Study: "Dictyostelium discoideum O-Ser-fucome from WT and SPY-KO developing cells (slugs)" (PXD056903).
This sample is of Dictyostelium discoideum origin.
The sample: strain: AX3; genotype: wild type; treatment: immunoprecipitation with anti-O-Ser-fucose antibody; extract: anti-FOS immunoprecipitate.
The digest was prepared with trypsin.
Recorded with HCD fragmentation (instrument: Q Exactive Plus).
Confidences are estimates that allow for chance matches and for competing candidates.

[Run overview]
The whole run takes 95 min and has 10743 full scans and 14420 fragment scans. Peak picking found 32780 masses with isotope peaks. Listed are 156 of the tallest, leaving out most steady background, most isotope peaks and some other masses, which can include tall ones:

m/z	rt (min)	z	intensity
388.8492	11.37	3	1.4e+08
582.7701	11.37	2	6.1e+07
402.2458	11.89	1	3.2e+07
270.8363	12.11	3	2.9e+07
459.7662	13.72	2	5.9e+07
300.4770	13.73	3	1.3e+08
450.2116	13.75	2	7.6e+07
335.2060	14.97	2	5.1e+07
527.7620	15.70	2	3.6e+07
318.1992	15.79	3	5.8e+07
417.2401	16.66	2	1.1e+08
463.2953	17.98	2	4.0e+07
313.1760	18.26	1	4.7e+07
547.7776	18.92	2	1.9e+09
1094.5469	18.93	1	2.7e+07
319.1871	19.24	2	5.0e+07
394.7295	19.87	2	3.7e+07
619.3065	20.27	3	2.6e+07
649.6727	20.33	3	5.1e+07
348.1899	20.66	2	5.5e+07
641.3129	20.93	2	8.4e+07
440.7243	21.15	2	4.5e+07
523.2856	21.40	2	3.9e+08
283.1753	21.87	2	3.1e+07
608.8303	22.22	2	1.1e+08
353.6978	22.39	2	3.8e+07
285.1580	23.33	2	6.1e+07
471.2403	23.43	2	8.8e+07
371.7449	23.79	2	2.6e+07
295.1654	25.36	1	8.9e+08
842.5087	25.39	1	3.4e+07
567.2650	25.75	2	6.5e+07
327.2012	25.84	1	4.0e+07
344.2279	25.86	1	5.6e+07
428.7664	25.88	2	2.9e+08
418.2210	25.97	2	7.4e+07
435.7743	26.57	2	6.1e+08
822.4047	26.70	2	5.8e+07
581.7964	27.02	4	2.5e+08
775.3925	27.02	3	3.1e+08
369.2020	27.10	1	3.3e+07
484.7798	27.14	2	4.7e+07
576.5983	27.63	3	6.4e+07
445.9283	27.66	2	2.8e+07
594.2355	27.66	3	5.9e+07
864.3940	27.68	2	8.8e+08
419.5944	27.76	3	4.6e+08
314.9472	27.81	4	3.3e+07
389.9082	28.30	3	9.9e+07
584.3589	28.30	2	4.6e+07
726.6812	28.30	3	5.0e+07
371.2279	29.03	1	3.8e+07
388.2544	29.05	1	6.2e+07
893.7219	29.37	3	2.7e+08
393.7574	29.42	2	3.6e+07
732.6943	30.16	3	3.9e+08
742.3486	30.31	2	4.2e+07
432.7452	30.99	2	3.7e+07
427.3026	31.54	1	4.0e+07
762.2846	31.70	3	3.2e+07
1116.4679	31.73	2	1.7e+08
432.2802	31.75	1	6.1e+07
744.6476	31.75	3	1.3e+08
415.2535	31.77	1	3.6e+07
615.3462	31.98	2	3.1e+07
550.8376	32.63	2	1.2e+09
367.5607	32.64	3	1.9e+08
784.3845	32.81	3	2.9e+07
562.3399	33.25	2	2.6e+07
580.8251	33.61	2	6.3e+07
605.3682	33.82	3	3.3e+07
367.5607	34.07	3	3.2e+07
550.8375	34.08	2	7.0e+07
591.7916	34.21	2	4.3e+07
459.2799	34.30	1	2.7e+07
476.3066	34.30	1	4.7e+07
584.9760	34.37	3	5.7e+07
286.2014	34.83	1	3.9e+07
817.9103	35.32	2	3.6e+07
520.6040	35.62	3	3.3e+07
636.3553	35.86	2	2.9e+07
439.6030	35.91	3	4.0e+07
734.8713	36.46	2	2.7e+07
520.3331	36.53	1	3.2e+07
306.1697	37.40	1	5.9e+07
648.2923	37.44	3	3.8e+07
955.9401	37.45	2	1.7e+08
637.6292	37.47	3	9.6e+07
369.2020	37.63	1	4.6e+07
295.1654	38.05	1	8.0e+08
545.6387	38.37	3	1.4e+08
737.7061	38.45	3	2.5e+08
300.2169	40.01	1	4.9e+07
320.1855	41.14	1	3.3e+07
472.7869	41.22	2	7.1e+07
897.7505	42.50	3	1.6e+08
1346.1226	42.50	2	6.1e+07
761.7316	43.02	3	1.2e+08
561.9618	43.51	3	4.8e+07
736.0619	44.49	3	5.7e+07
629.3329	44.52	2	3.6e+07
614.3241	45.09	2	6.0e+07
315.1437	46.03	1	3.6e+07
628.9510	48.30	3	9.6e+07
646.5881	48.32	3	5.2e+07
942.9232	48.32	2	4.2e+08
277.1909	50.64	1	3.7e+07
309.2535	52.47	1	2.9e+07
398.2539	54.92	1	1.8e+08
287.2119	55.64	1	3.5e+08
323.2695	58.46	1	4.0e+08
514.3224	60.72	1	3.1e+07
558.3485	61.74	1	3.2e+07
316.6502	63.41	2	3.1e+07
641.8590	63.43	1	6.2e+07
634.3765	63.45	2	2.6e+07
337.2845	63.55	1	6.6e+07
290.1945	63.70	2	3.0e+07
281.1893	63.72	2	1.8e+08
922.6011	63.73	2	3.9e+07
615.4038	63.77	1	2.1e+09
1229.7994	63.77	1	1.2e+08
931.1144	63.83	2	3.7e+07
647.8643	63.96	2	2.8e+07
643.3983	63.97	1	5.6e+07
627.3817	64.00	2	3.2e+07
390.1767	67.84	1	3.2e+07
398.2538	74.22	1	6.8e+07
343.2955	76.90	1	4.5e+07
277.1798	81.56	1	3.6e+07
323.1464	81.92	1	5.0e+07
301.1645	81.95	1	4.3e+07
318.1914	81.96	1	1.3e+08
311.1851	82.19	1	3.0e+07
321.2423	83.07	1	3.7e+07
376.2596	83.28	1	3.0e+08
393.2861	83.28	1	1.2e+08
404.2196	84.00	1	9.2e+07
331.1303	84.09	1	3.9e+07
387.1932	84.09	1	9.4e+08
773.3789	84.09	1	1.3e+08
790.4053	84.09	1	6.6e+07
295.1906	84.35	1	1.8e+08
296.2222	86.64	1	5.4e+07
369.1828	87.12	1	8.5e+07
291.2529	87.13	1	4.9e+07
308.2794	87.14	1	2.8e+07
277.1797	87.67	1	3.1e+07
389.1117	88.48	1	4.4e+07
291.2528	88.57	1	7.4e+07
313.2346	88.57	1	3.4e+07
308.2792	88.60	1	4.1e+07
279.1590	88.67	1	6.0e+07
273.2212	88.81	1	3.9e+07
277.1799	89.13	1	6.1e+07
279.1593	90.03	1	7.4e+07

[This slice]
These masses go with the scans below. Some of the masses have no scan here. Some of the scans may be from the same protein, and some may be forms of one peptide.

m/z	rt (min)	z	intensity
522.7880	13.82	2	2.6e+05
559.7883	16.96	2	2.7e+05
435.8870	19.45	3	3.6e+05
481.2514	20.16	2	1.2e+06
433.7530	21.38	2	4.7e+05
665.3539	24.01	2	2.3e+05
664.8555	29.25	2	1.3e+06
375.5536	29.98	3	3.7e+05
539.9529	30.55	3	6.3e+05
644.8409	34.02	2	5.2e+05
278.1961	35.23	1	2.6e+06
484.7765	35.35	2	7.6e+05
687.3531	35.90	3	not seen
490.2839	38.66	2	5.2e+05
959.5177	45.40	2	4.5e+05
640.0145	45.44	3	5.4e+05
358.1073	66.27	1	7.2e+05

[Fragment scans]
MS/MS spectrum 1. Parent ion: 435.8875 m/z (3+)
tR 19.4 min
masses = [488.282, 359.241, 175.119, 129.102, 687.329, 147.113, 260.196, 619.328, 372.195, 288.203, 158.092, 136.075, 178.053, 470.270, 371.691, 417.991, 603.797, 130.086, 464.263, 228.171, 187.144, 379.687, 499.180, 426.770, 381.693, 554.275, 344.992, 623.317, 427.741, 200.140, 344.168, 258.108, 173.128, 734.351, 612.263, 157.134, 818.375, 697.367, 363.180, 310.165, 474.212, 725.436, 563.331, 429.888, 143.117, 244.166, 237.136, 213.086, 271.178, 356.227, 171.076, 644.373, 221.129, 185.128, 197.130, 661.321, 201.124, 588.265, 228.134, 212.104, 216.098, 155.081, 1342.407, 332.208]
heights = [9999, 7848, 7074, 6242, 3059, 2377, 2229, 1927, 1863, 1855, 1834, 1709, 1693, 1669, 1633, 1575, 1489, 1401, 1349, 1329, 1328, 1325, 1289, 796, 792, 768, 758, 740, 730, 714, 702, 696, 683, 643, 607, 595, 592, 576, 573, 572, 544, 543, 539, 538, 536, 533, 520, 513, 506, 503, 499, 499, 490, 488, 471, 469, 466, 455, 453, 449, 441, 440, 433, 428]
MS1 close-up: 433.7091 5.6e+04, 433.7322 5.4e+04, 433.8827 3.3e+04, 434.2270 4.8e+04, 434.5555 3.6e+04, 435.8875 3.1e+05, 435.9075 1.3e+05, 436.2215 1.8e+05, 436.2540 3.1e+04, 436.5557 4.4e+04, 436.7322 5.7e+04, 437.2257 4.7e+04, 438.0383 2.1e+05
Ions assigned:
| m/z | ion |
|---|---|
| 157.134 | int AL-CO |
| 158.092 | y1-NH3 |
| 175.119 | y1 |
| 185.128 | int AL |
| 228.171 | b2 |
| 258.108 | int QE |
| 271.178 | y2-NH3 |
| 288.203 | y2 |
| 310.165 | y5 2+ |
| 344.168 | b6 2+ |
| 356.227 | b3 |
| 359.241 | y3 |
| 429.888 | prec-H2O 3+ |
| 470.270 | y4-H2O |
| 474.212 | b8 2+ |
| 488.282 | y4 |
| 603.797 | y10 2+ |
| 619.328 | y5 |
| 687.329 | b6 |
| 734.351 | y6 |
| 818.375 | b7 |
ID: VKQESDMEALR - very high
Source protein: Myosin-2 heavy chain (mhcA, P08799)

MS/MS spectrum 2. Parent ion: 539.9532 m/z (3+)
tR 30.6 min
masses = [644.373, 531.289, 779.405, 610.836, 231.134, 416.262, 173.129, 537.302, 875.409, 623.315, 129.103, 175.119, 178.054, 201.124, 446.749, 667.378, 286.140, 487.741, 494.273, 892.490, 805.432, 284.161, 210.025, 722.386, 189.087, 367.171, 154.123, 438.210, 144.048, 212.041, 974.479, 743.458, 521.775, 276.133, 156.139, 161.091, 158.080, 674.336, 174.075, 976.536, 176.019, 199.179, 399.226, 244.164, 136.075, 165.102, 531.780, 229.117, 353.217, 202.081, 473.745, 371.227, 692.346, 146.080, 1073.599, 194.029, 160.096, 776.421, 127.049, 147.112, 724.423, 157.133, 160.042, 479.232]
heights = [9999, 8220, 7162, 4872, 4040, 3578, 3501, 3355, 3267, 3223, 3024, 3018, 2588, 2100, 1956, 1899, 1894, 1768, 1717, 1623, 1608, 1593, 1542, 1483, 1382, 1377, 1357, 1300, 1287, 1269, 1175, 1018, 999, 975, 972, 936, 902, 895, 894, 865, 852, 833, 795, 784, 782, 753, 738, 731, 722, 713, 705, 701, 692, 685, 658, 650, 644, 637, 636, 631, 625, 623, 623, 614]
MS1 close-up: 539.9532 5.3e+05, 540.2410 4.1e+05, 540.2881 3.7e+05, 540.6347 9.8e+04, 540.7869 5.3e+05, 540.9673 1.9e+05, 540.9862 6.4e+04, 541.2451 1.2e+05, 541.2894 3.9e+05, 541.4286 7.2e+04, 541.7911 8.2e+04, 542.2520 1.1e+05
Ions assigned:
| m/z | ion |
|---|---|
| 173.129 | a2 |
| 175.119 | y1 |
| 201.124 | b2 |
| 416.262 | y3 |
| 438.210 | b8 2+ |
| 479.232 | b9-NH3 2+ |
| 487.741 | b9 2+ |
| 531.289 | y4 |
| 644.373 | y5 |
| 674.336 | b6 |
| 875.409 | b8 |
| 974.479 | b9 |
ID: SLKDTESNVLDLQR - very high
Source protein: Myosin-2 heavy chain (mhcA, P08799)

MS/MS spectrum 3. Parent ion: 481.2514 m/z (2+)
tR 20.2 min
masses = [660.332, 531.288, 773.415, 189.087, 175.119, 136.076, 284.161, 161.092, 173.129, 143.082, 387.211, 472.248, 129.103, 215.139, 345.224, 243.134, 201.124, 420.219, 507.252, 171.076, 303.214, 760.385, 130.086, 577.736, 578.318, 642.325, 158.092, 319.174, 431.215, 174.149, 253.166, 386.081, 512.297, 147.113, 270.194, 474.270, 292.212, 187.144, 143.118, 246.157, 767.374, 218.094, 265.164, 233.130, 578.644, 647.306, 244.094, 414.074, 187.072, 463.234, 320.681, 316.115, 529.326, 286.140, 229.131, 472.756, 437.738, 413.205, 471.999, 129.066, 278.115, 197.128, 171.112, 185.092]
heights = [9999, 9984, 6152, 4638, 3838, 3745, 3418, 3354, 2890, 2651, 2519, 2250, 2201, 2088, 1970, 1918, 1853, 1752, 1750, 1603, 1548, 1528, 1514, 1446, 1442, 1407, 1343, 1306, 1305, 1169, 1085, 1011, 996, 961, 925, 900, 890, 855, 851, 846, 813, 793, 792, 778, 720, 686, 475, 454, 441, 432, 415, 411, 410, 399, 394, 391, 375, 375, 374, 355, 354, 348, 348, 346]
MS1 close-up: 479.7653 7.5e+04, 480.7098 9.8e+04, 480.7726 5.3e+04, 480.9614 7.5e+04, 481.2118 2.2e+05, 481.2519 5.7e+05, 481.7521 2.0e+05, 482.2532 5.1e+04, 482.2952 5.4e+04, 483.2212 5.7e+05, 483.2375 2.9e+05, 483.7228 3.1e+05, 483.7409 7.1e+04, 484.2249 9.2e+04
Ions assigned:
| m/z | ion |
|---|---|
| 143.118 | int VA-CO |
| 158.092 | y1-NH3 |
| 161.092 | a2 |
| 171.076 | b2-H2O |
| 171.112 | int VA |
| 175.119 | y1 |
| 187.072 | int EG |
| 187.144 | int TL-CO |
| 189.087 | b2 |
| 197.128 | int TL-H2O |
| 215.139 | int TL |
| 229.131 | y2-NH3 |
| 243.134 | int LE |
| 246.157 | y2 |
| 284.161 | b3-H2O |
| 286.140 | int GEV |
| 316.115 | int EGE |
| 345.224 | y3 |
| 387.211 | y7 2+ |
| 413.205 | b4-H2O |
| 431.215 | b4 |
| 437.738 | y8 2+ |
| 472.248 | prec-H2O 2+ |
| 474.270 | y4 |
| 531.288 | y5 |
| 642.325 | y6-H2O |
| 660.332 | y6 |
| 773.415 | y7 |
ID: STLEGEVAR - very high
Source protein: Myosin-2 heavy chain (mhcA, P08799)

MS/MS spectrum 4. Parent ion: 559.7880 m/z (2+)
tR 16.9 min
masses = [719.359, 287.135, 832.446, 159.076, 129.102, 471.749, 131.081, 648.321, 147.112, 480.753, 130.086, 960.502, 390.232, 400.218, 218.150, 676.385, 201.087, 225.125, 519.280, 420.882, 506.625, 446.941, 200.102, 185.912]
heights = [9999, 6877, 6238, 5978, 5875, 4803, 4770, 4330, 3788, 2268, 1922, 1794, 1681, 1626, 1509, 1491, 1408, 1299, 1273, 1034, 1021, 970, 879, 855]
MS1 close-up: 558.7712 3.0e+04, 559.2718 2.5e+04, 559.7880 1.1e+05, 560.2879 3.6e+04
Ions assigned:
| m/z | ion |
|---|---|
| 129.102 | y1-H2O |
| 130.086 | y1-NH3 |
| 131.081 | a2 |
| 147.112 | y1 |
| 159.076 | b2 |
| 200.102 | int AQ |
| 201.087 | int AE |
| 218.150 | y2 |
| 287.135 | b3 |
| 390.232 | y4 |
| 400.218 | b4 |
| 471.749 | y9-H2O 2+ |
| 480.753 | y9 2+ |
| 519.280 | y5 |
| 648.321 | y6 |
| 719.359 | y7 |
| 832.446 | y8 |
| 960.502 | y9 |
ID: SAQLAEETAAK - very high
Source protein: Myosin-2 heavy chain (mhcA, P08799)

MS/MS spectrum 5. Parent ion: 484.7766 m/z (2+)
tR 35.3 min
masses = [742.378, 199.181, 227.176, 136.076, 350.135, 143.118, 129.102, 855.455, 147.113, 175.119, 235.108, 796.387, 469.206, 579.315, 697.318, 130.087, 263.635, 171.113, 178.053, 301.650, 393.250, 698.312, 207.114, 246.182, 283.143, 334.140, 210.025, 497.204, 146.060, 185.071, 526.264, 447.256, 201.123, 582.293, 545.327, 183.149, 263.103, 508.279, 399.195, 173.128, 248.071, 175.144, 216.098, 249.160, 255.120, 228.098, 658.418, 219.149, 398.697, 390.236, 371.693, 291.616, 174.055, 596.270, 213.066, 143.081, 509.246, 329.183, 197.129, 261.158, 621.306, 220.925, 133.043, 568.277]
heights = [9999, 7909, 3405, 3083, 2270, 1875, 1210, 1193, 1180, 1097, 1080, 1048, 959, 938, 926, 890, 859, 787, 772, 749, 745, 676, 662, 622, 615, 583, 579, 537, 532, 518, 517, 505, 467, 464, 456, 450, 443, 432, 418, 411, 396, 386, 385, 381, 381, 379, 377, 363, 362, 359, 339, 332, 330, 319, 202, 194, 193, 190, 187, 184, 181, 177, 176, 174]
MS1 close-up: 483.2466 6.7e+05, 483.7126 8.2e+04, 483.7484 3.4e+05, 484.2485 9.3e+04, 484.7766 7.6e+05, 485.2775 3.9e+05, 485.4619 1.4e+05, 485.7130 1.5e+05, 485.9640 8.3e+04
Ions assigned:
| m/z | ion |
|---|---|
| 129.102 | y1-H2O |
| 130.087 | y1-NH3 |
| 136.076 | imm. Y |
| 147.113 | y1 |
| 199.181 | a2 |
| 207.114 | int YA-CO |
| 227.176 | b2 |
| 235.108 | int YA |
| 246.182 | y2 |
| 263.103 | int DF |
| 334.140 | int ADF |
| 350.135 | int YAD |
| 371.693 | y6 2+ |
| 390.236 | b3 |
| 393.250 | y3 |
| 497.204 | int YADF |
| 508.279 | y4 |
| 579.315 | y5 |
| 742.378 | y6 |
| 855.455 | y7 |
ID: IIYADFVK - very high
Source protein: Myosin-2 heavy chain (mhcA, P08799)

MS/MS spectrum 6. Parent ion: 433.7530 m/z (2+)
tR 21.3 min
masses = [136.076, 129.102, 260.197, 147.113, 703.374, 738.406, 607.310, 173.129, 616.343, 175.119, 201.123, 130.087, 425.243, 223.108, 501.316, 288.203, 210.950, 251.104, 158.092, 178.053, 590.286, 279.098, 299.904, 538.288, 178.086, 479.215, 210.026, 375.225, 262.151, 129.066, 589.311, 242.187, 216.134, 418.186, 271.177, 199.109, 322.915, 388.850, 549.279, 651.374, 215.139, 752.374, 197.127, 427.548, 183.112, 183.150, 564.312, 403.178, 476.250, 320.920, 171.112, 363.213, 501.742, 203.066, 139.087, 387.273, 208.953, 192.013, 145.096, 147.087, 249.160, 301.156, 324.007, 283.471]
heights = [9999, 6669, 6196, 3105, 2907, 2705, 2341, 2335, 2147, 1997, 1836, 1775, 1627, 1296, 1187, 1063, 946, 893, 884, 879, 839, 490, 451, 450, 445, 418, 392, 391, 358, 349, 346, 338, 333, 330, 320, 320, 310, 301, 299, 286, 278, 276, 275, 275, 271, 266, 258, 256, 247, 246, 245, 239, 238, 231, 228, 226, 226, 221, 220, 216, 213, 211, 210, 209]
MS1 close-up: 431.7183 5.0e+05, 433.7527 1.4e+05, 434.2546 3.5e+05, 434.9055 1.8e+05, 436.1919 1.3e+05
Ions assigned:
| m/z | ion |
|---|---|
| 129.102 | y1-H2O |
| 130.087 | y1-NH3 |
| 136.076 | imm. Y |
| 147.113 | y1 |
| 173.129 | int SL-CO |
| 183.112 | int SL-H2O |
| 199.109 | b2-NH3 |
| 201.123 | int SL |
| 216.134 | b2 |
| 242.187 | y2-H2O |
| 251.104 | int YD-CO |
| 260.197 | y2 |
| 279.098 | int YD |
| 375.225 | y3 |
| 425.243 | prec-NH3 2+ |
| 479.215 | int SLYD |
| 538.288 | y4 |
| 590.286 | b5-NH3 |
| 607.310 | b5 |
| 651.374 | y5 |
| 703.374 | b6-NH3 |
| 738.406 | y6 |
ID: KSLYDLK - very high
Source protein: Myosin-2 heavy chain (mhcA, P08799)

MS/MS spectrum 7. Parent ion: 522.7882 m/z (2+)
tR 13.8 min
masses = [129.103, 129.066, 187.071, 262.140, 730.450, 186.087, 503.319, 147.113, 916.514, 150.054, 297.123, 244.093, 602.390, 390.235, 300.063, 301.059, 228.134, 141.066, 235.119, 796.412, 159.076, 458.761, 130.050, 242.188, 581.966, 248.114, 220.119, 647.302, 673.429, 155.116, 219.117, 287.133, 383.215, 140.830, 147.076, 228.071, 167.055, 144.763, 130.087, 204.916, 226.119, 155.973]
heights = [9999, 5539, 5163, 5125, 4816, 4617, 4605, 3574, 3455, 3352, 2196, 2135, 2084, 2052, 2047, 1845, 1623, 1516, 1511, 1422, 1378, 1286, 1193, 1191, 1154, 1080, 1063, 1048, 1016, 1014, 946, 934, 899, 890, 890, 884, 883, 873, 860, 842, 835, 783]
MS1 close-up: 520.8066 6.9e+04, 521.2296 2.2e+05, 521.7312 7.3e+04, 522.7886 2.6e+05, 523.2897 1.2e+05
Ions assigned:
| m/z | ion |
|---|---|
| 129.066 | b2 |
| 129.103 | y1-H2O |
| 130.087 | y1-NH3 |
| 147.113 | y1 |
| 159.076 | int GE-CO |
| 186.087 | b3 |
| 187.071 | int GE |
| 228.134 | int GAV |
| 242.188 | int LK |
| 244.093 | int GEG |
| 262.140 | y2 |
| 297.123 | b4-H2O |
| 383.215 | b9-H2O 2+ |
| 390.235 | y3 |
| 458.761 | y9 2+ |
| 503.319 | y4 |
| 602.390 | y5 |
| 673.429 | y6 |
| 730.450 | y7 |
| 916.514 | y9 |
ID: GAGEGAVLKDK - very high
Source protein: Myosin-2 heavy chain (mhcA, P08799)

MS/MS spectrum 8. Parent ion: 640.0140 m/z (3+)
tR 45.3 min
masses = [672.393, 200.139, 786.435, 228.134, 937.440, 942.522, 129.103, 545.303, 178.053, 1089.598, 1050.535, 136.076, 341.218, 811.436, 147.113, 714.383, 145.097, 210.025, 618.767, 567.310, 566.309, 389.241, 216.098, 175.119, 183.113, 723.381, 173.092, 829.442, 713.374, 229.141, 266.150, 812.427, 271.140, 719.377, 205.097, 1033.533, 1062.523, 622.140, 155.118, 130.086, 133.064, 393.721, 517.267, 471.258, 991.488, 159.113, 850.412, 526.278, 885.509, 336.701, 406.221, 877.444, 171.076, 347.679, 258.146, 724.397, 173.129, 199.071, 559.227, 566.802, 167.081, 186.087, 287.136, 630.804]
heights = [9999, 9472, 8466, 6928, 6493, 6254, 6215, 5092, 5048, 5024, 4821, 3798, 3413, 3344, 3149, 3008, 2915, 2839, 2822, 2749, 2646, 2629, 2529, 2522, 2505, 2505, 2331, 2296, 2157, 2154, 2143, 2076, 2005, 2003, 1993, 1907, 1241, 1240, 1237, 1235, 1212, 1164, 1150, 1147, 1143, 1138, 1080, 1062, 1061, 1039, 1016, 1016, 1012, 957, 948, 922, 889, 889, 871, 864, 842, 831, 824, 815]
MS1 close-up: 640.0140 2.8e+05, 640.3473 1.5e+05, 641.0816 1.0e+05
Ions assigned:
| m/z | ion |
|---|---|
| 129.103 | y1-H2O |
| 130.086 | y1-NH3 |
| 145.097 | a2 |
| 147.113 | y1 |
| 173.092 | b2 |
| 258.146 | y2-H2O |
| 271.140 | int GVN |
| 336.701 | y6 2+ |
| 389.241 | y3 |
| 393.721 | y7 2+ |
| 471.258 | b5 |
| 545.303 | y10 2+ |
| 672.393 | y6 |
| 724.397 | y14 2+ |
| 786.435 | y7 |
| 811.436 | b9-H2O |
| 829.442 | b9 |
| 885.509 | y8 |
| 942.522 | y9 |
| 1033.533 | b11 |
| 1089.598 | y10 |
ID: TALNAASTVFGVNPSVLEK - very high
Source protein: Myosin-2 heavy chain (mhcA, P08799)

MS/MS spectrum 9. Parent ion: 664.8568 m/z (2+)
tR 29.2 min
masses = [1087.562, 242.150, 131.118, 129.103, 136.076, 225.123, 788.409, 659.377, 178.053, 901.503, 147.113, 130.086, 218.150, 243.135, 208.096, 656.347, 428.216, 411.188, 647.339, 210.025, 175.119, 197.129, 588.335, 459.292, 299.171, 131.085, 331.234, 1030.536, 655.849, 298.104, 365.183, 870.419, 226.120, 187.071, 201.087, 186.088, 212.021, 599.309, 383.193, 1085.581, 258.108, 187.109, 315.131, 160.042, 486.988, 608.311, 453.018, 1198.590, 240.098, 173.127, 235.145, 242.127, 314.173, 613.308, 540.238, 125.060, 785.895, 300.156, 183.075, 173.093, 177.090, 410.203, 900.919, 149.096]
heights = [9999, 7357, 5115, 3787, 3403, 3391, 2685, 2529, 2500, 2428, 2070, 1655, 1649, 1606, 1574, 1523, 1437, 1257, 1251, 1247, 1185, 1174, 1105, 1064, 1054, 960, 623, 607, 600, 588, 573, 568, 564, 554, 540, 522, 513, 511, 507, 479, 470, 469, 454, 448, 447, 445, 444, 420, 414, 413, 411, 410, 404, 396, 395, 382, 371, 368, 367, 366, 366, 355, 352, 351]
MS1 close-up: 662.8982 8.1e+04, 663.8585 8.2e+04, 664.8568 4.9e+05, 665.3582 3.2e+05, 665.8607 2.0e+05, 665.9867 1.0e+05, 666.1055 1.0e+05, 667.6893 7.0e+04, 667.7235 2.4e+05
Ions assigned:
| m/z | ion |
|---|---|
| 129.103 | y1-H2O |
| 130.086 | y1-NH3 |
| 147.113 | y1 |
| 173.093 | int EA-CO |
| 183.075 | int EA-H2O |
| 186.088 | int QG |
| 187.071 | int GE |
| 201.087 | int EA |
| 218.150 | y2 |
| 225.123 | b2-NH3 |
| 240.098 | int EQ-H2O |
| 242.150 | b2 |
| 243.135 | int EL |
| 258.108 | int EQ |
| 299.171 | b3 |
| 300.156 | int GEL |
| 314.173 | int LEA |
| 315.131 | int QGE |
| 331.234 | y3 |
| 410.203 | b4-H2O |
| 411.188 | b4-NH3 |
| 428.216 | b4 |
| 459.292 | y4 |
| 588.335 | y5 |
| 599.309 | y11-H2O 2+ |
| 608.311 | y11 2+ |
| 655.849 | prec-H2O 2+ |
| 656.347 | prec-NH3 2+ |
| 659.377 | y6 |
| 788.409 | y7 |
| 870.419 | b8 |
| 901.503 | y8 |
| 1030.536 | y9 |
| 1087.562 | y10 |
| 1198.590 | y11-NH3 |
ID: LQGELEAEQLAK - very high
Source protein: Myosin-2 heavy chain (mhcA, P08799)

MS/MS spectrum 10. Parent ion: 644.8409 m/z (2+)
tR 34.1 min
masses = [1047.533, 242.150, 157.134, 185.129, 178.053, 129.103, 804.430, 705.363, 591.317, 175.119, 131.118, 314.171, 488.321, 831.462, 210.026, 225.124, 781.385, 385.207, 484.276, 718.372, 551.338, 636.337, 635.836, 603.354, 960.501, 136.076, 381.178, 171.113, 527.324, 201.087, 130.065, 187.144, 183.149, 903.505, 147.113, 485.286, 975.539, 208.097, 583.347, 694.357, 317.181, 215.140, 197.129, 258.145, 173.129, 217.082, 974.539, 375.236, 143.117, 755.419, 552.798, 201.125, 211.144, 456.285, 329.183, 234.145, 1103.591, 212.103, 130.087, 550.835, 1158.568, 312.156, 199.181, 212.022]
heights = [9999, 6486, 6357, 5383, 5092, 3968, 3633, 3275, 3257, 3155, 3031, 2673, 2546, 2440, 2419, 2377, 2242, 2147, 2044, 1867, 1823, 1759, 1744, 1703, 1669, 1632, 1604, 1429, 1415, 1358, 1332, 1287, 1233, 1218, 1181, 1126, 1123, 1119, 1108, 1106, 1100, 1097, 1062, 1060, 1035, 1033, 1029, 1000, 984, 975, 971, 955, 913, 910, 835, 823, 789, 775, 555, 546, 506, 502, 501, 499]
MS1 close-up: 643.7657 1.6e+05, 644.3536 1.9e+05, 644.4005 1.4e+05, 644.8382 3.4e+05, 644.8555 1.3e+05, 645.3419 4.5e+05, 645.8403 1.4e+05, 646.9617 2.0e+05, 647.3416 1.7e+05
Ions assigned:
| m/z | ion |
|---|---|
| 175.119 | y1 |
| 225.124 | b2-NH3 |
| 242.150 | b2 |
| 312.156 | b3-NH3 |
| 329.183 | b3 |
| 375.236 | y3 |
| 488.321 | y4 |
| 635.836 | prec-H2O 2+ |
| 636.337 | prec-H2O 2+ isotope |
| 718.372 | y6 |
| 831.462 | y7 |
| 960.501 | y8 |
| 1047.533 | y9 |
| 1158.568 | y10-NH3 |
ID: LQSELDDLTVR - very high
Source protein: Myosin-2 heavy chain (mhcA, P08799)
Likely co-fragmented peptide: ALEAVVNPIM[+15.9949]SK (2+), giving y1 147.113, b2 185.129, y2 234.145, b3 314.171, b4 385.207, b5 484.276, b6 583.347, y5 591.317, y6 705.363, y7 804.430, y8 903.505, y9 974.539

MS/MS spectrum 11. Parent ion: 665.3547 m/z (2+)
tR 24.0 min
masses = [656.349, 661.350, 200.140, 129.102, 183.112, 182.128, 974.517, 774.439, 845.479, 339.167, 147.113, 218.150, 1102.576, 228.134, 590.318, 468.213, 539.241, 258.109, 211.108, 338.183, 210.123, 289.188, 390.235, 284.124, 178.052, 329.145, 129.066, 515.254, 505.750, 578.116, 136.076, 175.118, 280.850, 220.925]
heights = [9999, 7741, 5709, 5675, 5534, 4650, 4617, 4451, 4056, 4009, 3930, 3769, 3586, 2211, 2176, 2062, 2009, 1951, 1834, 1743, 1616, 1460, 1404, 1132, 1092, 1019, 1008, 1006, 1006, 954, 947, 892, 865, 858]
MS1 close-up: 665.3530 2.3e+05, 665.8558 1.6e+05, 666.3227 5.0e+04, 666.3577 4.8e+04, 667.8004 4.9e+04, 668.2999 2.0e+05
Ions assigned:
| m/z | ion |
|---|---|
| 129.102 | y1-H2O |
| 147.113 | y1 |
| 200.140 | a2 |
| 210.123 | b2-H2O |
| 211.108 | b2-NH3 |
| 218.150 | y2 |
| 228.134 | b2 |
| 258.109 | int QE |
| 289.188 | y3 |
| 329.145 | int QEA |
| 338.183 | b3-H2O |
| 339.167 | b3-NH3 |
| 390.235 | y4 |
| 468.213 | b4-NH3 |
| 539.241 | b5-NH3 |
| 590.318 | y6 |
| 656.349 | prec-H2O 2+ |
| 661.350 | y7 |
| 774.439 | y8 |
| 845.479 | y9 |
| 974.517 | y10 |
| 1102.576 | y11 |
ID: QVQEALAAETAAK - very high
Source protein: Myosin-2 heavy chain (mhcA, P08799)

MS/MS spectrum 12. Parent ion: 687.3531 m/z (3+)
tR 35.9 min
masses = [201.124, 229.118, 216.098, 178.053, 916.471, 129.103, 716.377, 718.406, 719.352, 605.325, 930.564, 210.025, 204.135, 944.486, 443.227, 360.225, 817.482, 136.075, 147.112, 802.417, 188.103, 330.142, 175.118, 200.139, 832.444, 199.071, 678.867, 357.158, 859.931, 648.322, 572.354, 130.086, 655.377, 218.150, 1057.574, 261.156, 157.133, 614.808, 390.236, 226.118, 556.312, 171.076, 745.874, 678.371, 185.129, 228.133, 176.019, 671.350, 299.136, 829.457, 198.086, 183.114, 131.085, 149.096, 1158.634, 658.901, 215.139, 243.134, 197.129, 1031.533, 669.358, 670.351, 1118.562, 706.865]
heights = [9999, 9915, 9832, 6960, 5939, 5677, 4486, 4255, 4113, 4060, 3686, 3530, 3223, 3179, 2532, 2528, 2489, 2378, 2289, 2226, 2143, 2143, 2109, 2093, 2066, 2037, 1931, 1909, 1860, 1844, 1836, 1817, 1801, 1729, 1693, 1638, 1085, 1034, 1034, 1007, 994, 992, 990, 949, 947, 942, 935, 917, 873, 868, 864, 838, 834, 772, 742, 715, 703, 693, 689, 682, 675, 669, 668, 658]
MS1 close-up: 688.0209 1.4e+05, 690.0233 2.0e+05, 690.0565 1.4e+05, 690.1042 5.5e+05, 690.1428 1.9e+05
Against scan 4, the neutral mass is about 941.48 Da heavier. Recurring here: that scan's y1, y2, y4, y6, y7 and y8.
Ions assigned:
| m/z | ion |
|---|---|
| 129.103 | y1-H2O |
| 130.086 | y1-NH3 |
| 147.112 | y1 |
| 200.139 | y2-H2O |
| 201.124 | a2 |
| 218.150 | y2 |
| 229.118 | b2 |
| 390.236 | y4 |
| 614.808 | b11 2+ |
| 648.322 | y6 |
| 671.350 | b12 2+ |
| 706.865 | b13 2+ |
| 719.352 | y7 |
| 745.874 | y14 2+ |
| 802.417 | y15 2+ |
| 832.444 | y8 |
| 859.931 | y16 2+ |
| 916.471 | y17 2+ |
| 1031.533 | y10 |
| 1118.562 | y11 |
ID: VELDLEDKSAQLAEETAAK - very high
Source protein: Myosin-2 heavy chain (mhcA, P08799)
Likely co-fragmented peptide: NTNILVLGSTGVGK (2+), giving y2 204.135, b2 216.098, b3 330.142, y4 360.225, b4 443.227, b5 556.312, y7 605.325, b6 655.377, y8 718.406, y9 817.482, y10 930.564

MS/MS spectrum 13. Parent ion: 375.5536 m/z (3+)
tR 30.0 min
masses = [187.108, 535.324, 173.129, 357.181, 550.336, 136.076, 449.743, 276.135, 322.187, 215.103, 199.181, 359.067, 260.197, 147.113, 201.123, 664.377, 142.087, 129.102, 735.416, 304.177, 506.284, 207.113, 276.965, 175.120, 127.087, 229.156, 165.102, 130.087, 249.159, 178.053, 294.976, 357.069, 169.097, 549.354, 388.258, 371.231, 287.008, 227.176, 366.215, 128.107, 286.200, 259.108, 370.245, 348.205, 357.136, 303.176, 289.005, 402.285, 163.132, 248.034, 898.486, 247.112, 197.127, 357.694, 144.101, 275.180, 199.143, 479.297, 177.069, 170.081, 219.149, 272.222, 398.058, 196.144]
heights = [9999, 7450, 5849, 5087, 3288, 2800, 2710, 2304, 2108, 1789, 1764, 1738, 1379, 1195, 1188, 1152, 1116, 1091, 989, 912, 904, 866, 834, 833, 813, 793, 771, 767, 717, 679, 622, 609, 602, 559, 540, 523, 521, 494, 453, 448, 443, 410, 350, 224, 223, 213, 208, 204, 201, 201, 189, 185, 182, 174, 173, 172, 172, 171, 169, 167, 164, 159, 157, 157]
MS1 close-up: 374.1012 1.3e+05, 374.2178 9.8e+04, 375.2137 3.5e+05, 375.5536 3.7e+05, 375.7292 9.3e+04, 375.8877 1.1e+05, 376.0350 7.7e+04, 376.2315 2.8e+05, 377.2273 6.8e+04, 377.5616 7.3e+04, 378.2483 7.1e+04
Relative to scan 5, this peptide measures about 156.10 Da heavier. Recurring here: that scan's b2. Shifted by that mass: scan 5's y2 to 402.285 (y3 here), y3 to 549.354 (y4 here), y4 to 664.377 (y5 here), y5 to 735.416 (y6 here), y6 to 898.486 (y7 here).
Ions assigned:
| m/z | ion |
|---|---|
| 136.076 | imm. Y |
| 175.120 | y1 |
| 199.181 | a2 |
| 227.176 | b2 |
| 275.180 | y4 2+ |
| 402.285 | y3 |
| 449.743 | y7 2+ |
| 506.284 | y8 2+ |
| 549.354 | y4 |
| 664.377 | y5 |
| 735.416 | y6 |
| 898.486 | y7 |
ID: IIYADFVKR - very high
Source protein: Myosin-2 heavy chain (mhcA, P08799)

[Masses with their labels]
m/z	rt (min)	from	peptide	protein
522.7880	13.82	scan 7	GAGEGAVLKDK	mhcA
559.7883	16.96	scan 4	SAQLAEETAAK	mhcA
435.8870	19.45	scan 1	VKQESDMEALR	mhcA
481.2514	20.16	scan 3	STLEGEVAR	mhcA
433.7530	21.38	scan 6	KSLYDLK	mhcA
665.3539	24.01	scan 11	QVQEALAAETAAK	mhcA
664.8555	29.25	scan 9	LQGELEAEQLAK	mhcA
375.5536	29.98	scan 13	IIYADFVKR	mhcA
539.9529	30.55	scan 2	SLKDTESNVLDLQR	mhcA
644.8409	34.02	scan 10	LQSELDDLTVR	mhcA
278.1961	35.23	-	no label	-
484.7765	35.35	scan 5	IIYADFVK	mhcA
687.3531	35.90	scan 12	VELDLEDKSAQLAEETAAK	mhcA
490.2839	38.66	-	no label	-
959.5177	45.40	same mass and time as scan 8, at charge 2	TALNAASTVFGVNPSVLEK	mhcA
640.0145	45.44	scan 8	TALNAASTVFGVNPSVLEK	mhcA
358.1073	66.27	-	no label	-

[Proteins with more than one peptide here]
- Scans 1, 2, 3, 4, 5, 6, 7, 8, 9, 10, 11, 12 and 13: 13 peptides of Myosin-2 heavy chain (mhcA, P08799). These scans cover residues 362-391, 696-704, 857-870, 1008-1018, 1042-1054, 1139-1156, 1174-1194 and 1204-1222 of its 2116 residues.